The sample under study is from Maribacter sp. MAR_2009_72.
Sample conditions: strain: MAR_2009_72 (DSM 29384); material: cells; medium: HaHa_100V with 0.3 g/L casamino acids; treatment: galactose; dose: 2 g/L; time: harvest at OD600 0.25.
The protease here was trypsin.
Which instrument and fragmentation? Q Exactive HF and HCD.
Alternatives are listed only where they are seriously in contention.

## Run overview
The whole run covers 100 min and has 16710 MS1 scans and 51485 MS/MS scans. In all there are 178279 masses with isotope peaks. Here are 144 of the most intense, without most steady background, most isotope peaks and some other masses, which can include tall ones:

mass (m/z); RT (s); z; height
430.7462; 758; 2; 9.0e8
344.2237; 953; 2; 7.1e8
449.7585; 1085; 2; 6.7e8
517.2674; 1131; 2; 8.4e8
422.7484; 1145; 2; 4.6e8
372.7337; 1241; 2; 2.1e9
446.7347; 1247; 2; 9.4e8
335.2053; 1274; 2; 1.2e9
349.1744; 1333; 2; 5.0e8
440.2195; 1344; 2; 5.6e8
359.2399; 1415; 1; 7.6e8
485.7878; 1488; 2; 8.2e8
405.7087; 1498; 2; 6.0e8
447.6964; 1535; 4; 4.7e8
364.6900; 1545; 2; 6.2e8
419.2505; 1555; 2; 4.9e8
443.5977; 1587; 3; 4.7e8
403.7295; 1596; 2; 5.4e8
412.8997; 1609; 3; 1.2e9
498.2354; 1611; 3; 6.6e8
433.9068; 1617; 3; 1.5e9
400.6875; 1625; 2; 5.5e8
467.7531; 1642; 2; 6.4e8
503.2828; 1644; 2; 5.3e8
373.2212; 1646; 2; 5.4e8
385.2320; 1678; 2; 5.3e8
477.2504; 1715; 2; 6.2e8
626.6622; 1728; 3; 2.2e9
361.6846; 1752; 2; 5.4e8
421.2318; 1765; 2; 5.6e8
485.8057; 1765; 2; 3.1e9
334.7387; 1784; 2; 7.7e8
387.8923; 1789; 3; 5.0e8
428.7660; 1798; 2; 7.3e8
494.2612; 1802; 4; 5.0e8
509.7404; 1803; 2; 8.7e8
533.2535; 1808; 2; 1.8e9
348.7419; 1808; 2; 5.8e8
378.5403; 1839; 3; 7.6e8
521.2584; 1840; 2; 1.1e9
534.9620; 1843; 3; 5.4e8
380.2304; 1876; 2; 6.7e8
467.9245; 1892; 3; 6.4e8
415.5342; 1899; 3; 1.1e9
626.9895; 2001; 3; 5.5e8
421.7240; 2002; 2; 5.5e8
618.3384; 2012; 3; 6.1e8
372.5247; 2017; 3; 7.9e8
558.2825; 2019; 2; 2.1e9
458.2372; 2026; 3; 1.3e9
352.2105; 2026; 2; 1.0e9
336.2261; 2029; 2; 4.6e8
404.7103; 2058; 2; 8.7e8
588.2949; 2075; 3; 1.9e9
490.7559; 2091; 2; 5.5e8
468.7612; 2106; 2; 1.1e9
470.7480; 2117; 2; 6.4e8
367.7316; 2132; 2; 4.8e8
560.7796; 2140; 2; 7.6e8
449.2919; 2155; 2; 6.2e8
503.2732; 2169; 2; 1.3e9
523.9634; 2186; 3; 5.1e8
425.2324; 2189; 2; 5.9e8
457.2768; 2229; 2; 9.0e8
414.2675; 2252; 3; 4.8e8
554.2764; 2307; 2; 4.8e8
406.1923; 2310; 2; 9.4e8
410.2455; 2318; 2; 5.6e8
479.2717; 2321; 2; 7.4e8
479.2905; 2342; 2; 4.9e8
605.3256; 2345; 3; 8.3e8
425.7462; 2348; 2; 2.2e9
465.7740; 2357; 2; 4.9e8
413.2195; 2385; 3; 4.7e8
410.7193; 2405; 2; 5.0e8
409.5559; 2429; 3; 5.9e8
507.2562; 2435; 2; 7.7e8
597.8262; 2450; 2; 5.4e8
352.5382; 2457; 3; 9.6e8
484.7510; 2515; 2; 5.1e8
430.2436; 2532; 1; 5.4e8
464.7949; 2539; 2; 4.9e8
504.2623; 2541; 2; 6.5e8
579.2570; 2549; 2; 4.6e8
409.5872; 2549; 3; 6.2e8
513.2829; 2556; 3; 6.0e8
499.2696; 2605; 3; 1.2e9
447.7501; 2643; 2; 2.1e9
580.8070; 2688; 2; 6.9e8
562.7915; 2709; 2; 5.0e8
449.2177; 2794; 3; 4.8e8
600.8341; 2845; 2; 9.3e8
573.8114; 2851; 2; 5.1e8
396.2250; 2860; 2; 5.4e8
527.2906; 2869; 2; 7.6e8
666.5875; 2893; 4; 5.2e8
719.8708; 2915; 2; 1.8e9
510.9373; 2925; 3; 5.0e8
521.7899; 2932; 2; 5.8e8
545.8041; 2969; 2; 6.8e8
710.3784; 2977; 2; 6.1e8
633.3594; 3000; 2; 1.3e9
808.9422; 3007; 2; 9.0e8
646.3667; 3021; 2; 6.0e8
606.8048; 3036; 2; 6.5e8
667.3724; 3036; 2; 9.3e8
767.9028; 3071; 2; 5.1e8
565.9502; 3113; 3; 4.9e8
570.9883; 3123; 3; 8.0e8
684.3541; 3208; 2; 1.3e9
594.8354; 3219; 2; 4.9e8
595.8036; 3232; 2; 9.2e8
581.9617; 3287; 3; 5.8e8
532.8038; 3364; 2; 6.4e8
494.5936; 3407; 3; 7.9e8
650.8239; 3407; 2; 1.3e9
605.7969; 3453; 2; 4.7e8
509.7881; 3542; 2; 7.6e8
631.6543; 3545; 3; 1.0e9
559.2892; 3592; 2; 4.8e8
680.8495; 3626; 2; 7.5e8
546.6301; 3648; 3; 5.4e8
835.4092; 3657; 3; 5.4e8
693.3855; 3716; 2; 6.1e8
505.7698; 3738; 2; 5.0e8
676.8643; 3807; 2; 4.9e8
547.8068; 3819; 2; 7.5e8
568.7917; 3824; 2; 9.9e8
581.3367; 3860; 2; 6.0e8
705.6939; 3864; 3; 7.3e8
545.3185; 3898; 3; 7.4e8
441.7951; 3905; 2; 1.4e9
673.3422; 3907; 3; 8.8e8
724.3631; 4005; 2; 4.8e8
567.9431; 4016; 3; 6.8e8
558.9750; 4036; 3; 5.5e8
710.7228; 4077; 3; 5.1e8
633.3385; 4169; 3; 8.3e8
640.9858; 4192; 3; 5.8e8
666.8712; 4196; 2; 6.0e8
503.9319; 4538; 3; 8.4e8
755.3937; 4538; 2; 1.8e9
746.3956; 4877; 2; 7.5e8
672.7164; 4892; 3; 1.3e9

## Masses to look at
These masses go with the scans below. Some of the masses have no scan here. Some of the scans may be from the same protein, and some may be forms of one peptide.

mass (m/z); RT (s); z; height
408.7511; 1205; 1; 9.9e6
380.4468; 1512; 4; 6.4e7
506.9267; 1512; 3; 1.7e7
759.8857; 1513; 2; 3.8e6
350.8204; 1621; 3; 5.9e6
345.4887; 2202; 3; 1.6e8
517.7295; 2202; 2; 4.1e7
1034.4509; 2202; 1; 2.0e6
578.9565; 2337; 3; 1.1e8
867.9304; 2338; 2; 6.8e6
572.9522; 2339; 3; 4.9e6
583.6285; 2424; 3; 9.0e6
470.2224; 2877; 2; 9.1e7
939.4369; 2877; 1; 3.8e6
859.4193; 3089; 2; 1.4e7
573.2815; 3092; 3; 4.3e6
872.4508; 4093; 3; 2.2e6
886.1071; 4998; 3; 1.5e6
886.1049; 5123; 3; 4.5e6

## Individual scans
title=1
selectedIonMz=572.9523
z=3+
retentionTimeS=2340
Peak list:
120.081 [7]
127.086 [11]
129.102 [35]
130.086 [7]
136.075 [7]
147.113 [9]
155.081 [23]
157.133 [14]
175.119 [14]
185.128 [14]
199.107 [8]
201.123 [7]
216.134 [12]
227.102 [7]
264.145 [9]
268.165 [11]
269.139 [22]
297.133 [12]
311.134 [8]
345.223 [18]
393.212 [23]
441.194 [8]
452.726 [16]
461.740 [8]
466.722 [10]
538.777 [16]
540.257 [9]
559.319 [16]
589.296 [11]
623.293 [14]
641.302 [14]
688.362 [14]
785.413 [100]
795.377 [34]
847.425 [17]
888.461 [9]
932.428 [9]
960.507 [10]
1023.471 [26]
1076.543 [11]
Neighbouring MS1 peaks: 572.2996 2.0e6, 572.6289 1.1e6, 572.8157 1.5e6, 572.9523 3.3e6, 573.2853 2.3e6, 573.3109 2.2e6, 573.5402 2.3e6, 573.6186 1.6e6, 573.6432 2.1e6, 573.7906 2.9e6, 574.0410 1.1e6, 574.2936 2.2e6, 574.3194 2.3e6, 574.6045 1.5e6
Ranked matches:
1. QWGS(-18.01)VTPGHPEVDVAR (70%)
2. QWGSVT(-18.01)PGHPEVDVAR (15%)
Explained peaks, taking the likeliest candidate: 175.119 [y1], 345.223 [y3], 559.319 [y5], 688.362 [y6], 785.413 [y7], 393.212 [y7^2], 461.740 [y8^2], 1076.543 [y10], 538.777 [y10^2], 589.296 [y11^2], 540.257 [b5], 641.302 [b6], 795.377 [b8], 932.428 [b9], 466.722 [b9^2], 297.133 [b2-18], 623.293 [b6-18], 127.086 [int(PG-28)], 155.081 [int(PG)], 199.107 [int(TP)], 201.123 [int(VT)], 227.102 [int(PE)]

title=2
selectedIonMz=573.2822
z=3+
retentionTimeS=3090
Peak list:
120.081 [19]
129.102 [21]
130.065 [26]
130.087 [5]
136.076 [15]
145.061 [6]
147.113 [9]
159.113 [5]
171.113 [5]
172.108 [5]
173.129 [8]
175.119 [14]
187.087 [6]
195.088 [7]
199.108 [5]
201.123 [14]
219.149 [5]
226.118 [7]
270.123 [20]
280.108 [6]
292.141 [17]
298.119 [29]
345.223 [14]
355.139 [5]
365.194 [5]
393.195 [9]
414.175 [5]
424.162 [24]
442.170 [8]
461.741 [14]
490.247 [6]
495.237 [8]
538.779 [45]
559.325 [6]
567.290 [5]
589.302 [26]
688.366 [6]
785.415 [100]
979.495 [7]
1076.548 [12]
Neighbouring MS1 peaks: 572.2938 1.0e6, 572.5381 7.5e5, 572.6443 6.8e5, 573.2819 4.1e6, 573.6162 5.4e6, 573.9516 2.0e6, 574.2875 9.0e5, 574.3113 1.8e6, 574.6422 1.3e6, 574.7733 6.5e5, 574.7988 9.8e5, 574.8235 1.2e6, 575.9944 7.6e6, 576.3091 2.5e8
Ranked matches:
1. (-17.03)-QWGSVTPGHPEVDVAR (99%)
Explained peaks: 175.119 [y1], 345.223 [y3], 559.325 [y5], 688.366 [y6], 785.415 [y7], 461.741 [y8^2], 979.495 [y9], 490.247 [y9^2], 1076.548 [y10], 538.779 [y10^2], 589.302 [y11^2], 298.119 [b2], 355.139 [b3], 442.170 [b4], 280.108 [b2-18], 424.162 [b4-18], 270.123 [a2], 414.175 [a4], 145.061 [int(GS)], 171.113 [int(VA)], 173.129 [int(VT-28)], 195.088 [int(GH)], 199.108 [int(TP)], 201.123 [int(VT)], 292.141 [int(PGH)]

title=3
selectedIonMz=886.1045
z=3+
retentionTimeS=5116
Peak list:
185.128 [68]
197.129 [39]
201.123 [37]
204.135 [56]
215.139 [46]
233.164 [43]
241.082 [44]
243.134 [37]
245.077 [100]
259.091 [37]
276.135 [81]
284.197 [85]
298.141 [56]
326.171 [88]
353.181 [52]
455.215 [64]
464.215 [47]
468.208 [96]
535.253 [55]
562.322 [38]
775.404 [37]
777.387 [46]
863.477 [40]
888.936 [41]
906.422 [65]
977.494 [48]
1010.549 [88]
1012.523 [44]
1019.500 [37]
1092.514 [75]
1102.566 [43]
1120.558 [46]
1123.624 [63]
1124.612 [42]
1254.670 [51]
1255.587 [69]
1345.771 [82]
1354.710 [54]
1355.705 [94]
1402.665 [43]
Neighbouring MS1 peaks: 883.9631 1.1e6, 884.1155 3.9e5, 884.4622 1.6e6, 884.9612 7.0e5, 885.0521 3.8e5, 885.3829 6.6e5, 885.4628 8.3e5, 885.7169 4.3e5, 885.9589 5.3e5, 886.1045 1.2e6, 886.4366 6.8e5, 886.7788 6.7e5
Ranked matches:
1. IAGHLGLSNFIMFYDSNDVQLSSK (90%)
Explained peaks: 562.322 [y5], 977.494 [y9], 1092.514 [y10], 1255.587 [y11], 1402.665 [y12], 185.128 [b2], 863.477 [b9], 1010.549 [b10], 1123.624 [b11], 1254.670 [b12], 284.197 [int(LGL)]

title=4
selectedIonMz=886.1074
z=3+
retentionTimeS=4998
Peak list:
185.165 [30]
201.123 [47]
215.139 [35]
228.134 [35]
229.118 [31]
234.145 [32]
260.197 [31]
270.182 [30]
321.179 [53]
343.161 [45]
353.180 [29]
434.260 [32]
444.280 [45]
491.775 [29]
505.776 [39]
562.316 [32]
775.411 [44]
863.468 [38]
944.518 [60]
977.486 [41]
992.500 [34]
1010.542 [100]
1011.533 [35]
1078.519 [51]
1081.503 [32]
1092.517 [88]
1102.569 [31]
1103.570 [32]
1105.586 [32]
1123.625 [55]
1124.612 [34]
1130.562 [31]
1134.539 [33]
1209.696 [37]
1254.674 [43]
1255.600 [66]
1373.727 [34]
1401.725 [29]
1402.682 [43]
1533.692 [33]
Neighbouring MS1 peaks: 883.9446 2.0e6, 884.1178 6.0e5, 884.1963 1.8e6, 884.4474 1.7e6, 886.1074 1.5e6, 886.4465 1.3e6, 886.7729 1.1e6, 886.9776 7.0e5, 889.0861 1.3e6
Same precursor as scan 3, but 2 min earlier. Shared peaks include that scan's b9, b10, b11, b12, y5, y9, y10 and y11.
Ranked matches:
1. IAGHLGLSNFIMFYDSNDVQLSSK (90%)
Explained peaks: 234.145 [y2], 321.179 [y3], 434.260 [y4], 562.316 [y5], 977.486 [y9], 1092.517 [y10], 1255.600 [y11], 1533.692 [y13], 863.468 [b9], 1010.542 [b10], 505.776 [b10^2], 1123.625 [b11], 1254.674 [b12], 1401.725 [b13], 1130.562 [y20-18^2], 201.123 [int(LS)], 228.134 [int(VQ)], 343.161 [int(DVQ)]

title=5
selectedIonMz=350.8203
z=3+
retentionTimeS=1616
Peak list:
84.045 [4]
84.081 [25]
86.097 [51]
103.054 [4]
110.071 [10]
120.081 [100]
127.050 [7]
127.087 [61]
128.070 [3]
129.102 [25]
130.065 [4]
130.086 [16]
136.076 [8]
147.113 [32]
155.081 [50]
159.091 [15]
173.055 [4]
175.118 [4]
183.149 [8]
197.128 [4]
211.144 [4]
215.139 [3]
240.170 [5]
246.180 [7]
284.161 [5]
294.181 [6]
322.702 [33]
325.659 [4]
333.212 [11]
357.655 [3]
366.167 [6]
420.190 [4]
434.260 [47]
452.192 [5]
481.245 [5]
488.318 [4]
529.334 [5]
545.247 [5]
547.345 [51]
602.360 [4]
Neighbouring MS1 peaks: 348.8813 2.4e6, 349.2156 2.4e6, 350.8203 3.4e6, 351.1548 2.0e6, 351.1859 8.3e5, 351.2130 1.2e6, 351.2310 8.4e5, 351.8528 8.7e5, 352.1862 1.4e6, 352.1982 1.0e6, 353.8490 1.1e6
Ranked matches:
1. FGDWM(+15.99)NHK (99%)
Explained peaks: 147.113 [y1], 545.247 [y4], 366.167 [y5^2], 452.192 [y7^2], 129.102 [y1-18], 130.086 [y1-17], 357.655 [y5-17^2], 420.190 [y7-64^2], 84.081 [imm. K-17], 110.071 [imm. H], 120.081 [imm. F], 159.091 [imm. W]

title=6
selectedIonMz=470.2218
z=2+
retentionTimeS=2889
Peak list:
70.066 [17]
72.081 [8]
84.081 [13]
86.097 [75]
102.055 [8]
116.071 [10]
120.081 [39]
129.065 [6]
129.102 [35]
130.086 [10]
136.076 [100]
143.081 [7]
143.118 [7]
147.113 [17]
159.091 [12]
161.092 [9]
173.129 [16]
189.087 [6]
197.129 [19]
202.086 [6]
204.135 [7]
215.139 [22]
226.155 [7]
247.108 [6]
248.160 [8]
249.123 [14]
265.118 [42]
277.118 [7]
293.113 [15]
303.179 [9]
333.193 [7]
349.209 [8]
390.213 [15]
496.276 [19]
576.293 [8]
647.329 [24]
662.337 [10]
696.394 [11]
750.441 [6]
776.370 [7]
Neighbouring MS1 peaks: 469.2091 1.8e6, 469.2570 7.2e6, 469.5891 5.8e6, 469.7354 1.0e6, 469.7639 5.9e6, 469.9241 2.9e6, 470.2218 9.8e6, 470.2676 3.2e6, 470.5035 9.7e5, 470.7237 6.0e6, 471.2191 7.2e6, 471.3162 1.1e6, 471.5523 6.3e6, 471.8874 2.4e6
Ranked matches:
1. YEAWGWK (99%)
Explained peaks: 147.113 [y1], 333.193 [y2], 390.213 [y3], 576.293 [y4], 647.329 [y5], 776.370 [y6], 293.113 [b2], 129.102 [y1-18], 130.086 [y1-17], 265.118 [a2], 84.081 [imm. K-17], 102.055 [imm. E], 136.076 [imm. Y], 159.091 [imm. W]

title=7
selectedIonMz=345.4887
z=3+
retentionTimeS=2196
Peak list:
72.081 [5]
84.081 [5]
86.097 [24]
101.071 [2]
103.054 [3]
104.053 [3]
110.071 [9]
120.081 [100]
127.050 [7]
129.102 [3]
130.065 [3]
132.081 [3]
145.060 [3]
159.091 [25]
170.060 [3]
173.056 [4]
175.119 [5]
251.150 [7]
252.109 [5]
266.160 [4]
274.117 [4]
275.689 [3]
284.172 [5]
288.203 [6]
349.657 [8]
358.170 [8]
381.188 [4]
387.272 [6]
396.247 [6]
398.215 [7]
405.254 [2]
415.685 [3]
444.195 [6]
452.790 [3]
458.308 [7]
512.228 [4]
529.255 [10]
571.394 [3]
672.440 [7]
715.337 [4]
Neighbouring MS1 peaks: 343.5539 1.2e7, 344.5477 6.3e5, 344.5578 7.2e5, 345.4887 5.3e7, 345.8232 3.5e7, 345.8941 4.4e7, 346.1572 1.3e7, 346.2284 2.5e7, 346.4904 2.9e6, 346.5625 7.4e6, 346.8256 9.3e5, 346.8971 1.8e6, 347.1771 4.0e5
Compared with scan 5, the neutral mass is about 15.99 Da lighter. Shifted by that mass, divided by the ion's charge: scan 5's y4 to 529.255, y5^2 to 358.170, y7^2 to 444.195.
Ranked matches:
1. FGDWMNHK (99%)
Explained peaks: 284.172 [y2], 398.215 [y3], 529.255 [y4], 715.337 [y5], 358.170 [y5^2], 415.685 [y6^2], 444.195 [y7^2], 129.102 [y1-18], 266.160 [y2-18], 381.188 [y3-17], 512.228 [y4-17], 349.657 [y5-17^2], 145.060 [int(GD-28)], 173.056 [int(GD)], 252.109 [int(NH)], 84.081 [imm. K-17], 104.053 [imm. M], 110.071 [imm. H], 120.081 [imm. F], 159.091 [imm. W]

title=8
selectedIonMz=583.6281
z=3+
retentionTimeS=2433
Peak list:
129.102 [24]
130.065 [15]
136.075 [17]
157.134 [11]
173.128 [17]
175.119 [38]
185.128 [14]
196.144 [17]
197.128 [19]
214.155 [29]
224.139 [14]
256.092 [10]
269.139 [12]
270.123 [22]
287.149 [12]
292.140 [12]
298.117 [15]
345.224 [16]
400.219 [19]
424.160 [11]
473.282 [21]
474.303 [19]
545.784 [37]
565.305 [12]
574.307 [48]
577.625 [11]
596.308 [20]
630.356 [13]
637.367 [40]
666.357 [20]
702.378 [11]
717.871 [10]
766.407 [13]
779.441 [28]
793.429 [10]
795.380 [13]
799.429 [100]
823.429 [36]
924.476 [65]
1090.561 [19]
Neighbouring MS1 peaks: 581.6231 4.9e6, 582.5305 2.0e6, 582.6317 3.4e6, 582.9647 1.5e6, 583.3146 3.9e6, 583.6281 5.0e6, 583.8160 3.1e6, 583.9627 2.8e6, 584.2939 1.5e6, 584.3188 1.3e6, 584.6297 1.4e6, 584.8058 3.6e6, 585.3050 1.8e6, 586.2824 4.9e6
Ranked matches:
1. QWGSVTPGHPE(+14.02)VDVAR (35%)
2. QWGSVTPGHPEVD(+14.02)VAR (5%)
Explained peaks, taking the likeliest candidate: 175.119 [y1], 345.224 [y3], 702.378 [y6], 799.429 [y7], 400.219 [y7^2], 1090.561 [y10], 545.784 [y10^2], 596.308 [y11^2], 717.871 [y14^2], 298.117 [b2-17], 795.380 [b8-18], 287.149 [a2], 577.625 [precursor-18^3], 292.140 [int(PGH)]

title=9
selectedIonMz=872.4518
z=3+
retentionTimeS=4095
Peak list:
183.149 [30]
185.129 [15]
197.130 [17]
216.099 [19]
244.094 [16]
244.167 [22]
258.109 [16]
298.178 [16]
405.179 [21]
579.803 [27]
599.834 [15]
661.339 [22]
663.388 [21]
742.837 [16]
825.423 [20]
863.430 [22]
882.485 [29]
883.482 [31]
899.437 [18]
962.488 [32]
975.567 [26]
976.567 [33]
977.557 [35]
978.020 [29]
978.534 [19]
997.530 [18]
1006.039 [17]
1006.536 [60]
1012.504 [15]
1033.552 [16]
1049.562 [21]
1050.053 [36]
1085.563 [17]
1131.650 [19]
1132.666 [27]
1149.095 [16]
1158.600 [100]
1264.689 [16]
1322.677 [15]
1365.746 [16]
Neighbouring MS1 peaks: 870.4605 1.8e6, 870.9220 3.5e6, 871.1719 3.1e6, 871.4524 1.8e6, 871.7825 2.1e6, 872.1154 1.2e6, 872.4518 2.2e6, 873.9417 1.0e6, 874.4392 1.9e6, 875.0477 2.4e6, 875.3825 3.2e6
Ranked matches:
1. GIENTSGPLGQGHTM(+15.99)GVGAAVAANFLK isolated at M+2 (55%)
Explained peaks: 663.388 [y6], 1264.689 [y13], 1365.746 [y14], 978.020 [y20^2], 1006.536 [y21^2], 1050.053 [y22^2], 997.530 [y21-18^2], 1149.095 [y24-17^2]

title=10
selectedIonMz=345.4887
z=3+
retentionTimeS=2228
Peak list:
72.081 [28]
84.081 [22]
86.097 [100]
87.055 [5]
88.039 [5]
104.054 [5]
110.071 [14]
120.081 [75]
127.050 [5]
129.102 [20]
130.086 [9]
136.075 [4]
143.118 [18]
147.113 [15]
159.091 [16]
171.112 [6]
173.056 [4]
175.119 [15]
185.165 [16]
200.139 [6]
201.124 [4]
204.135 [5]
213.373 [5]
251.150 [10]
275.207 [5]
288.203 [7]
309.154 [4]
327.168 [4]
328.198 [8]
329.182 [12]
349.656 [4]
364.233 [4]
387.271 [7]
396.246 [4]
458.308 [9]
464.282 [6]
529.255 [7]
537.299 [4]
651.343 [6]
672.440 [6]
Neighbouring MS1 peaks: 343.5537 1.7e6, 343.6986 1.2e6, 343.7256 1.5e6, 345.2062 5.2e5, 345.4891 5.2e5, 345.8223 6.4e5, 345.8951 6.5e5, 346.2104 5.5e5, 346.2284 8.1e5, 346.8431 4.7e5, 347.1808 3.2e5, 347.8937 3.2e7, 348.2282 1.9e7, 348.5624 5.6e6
Ranked matches:
1. FGDWMNHK (90%)
Explained peaks: 147.113 [y1], 529.255 [y4], 129.102 [y1-18], 130.086 [y1-17], 349.656 [y5-17^2], 84.081 [imm. K-17], 87.055 [imm. N], 88.039 [imm. D], 104.054 [imm. M], 110.071 [imm. H], 120.081 [imm. F], 159.091 [imm. W]

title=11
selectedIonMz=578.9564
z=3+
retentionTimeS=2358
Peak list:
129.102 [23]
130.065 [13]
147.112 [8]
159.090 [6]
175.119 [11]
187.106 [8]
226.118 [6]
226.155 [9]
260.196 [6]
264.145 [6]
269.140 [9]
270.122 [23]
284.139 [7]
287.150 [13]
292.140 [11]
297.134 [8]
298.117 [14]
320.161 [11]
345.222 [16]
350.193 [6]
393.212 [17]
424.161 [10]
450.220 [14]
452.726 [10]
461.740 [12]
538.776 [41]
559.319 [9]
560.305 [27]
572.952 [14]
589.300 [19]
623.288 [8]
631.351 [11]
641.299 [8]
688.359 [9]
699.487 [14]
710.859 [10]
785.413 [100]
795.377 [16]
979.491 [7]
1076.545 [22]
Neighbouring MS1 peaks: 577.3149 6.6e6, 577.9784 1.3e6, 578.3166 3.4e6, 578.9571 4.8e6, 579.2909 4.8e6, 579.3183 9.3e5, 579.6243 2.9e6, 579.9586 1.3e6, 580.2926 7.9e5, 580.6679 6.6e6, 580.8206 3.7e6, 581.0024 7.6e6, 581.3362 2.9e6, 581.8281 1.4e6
Compared with scan 2, this peptide measures about 17.02 Da heavier. Shared peaks include scan 2's y5, y6, y7, y8^2, y9, y10, y10^2 and y11^2.
Ranked matches:
1. QWGSVTPGHPEVDVAR (99%)
Explained peaks: 175.119 [y1], 345.222 [y3], 559.319 [y5], 688.359 [y6], 785.413 [y7], 393.212 [y7^2], 461.740 [y8^2], 979.491 [y9], 1076.545 [y10], 538.776 [y10^2], 589.300 [y11^2], 710.859 [y14^2], 297.134 [b2-18], 298.117 [b2-17], 641.299 [b6-18], 795.377 [b8-18], 287.150 [a2], 572.952 [precursor-18^3], 187.106 [int(SV)], 292.140 [int(PGH)], 159.090 [imm. W]

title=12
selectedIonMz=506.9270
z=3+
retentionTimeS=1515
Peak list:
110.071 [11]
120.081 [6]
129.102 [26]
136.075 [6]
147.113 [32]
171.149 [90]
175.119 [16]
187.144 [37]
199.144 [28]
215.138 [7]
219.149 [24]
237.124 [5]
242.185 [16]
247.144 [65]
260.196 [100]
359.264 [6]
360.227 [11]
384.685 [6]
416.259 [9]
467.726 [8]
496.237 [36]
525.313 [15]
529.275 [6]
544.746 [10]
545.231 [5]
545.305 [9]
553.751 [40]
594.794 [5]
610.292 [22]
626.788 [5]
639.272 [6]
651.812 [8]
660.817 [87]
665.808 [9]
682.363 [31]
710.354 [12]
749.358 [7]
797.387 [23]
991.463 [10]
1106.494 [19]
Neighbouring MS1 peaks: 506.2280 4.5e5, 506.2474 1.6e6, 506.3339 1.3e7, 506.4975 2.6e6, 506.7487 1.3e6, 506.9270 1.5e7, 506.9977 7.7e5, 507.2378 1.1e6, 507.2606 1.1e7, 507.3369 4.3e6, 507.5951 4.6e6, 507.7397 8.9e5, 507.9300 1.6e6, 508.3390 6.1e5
Ranked matches:
1. VVTIDGHDHEQIR (99%)
Explained peaks: 175.119 [y1], 416.259 [y3], 545.305 [y4], 682.363 [y5], 797.387 [y6], 467.726 [y7^2], 991.463 [y8], 496.237 [y8^2], 1106.494 [y9], 553.751 [y9^2], 610.292 [y10^2], 660.817 [y11^2], 710.354 [y12^2], 199.144 [b2], 544.746 [y9-18^2], 651.812 [y11-18^2], 171.149 [a2], 187.144 [int(TI-28)], 215.138 [int(TI)], 110.071 [imm. H]

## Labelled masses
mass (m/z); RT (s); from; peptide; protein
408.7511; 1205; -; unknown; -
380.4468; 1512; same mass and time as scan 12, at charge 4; VVTIDGHDHEQIR; transketolase (A0A1H4TXI5)
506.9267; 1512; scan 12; VVTIDGHDHEQIR; transketolase (A0A1H4TXI5)
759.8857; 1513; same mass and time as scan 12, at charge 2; VVTIDGHDHEQIR; transketolase (A0A1H4TXI5)
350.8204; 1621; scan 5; FGDWM(+15.99)NHK; transketolase (A0A1H4TXI5)
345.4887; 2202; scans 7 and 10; FGDWMNHK; transketolase (A0A1H4TXI5)
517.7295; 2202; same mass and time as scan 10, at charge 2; FGDWMNHK; transketolase (A0A1H4TXI5)
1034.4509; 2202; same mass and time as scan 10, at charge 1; FGDWMNHK; transketolase (A0A1H4TXI5)
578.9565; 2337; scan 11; QWGSVTPGHPEVDVAR; transketolase (A0A1H4TXI5)
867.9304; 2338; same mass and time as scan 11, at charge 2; QWGSVTPGHPEVDVAR; transketolase (A0A1H4TXI5)
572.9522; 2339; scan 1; QWGS(-18.01)VTPGHPEVDVAR (uncertain); transketolase (A0A1H4TXI5), if the peptide is right
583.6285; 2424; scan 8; QWGSVTPGHPE(+14.02)VDVAR (only a guess); transketolase (A0A1H4TXI5), if the peptide is right
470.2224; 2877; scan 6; YEAWGWK; transketolase (A0A1H4TXI5)
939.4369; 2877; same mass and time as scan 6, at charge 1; YEAWGWK; transketolase (A0A1H4TXI5)
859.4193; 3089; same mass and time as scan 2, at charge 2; (-17.03)-QWGSVTPGHPEVDVAR; transketolase (A0A1H4TXI5)
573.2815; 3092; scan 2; (-17.03)-QWGSVTPGHPEVDVAR; transketolase (A0A1H4TXI5)
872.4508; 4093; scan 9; GIENTSGPLGQGHTM(+15.99)GVGAAVAANFLK isolated at M+2 (uncertain); transketolase (A0A1H4TXI5), if the peptide is right
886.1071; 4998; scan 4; IAGHLGLSNFIMFYDSNDVQLSSK; transketolase (A0A1H4TXI5)
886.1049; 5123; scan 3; IAGHLGLSNFIMFYDSNDVQLSSK; transketolase (A0A1H4TXI5)

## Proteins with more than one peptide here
- Scans 2, 3, 4, 5, 6, 7, 10, 11 and 12: 5 peptides of transketolase (SAMN05192540_3600, A0A1H4TXI5, Maribacter dokdonensis). These scans cover residues 93-108, 138-145, 166-189 and 202-221 of its 676 residues. Scans 1, 8 and 9 may belong here too.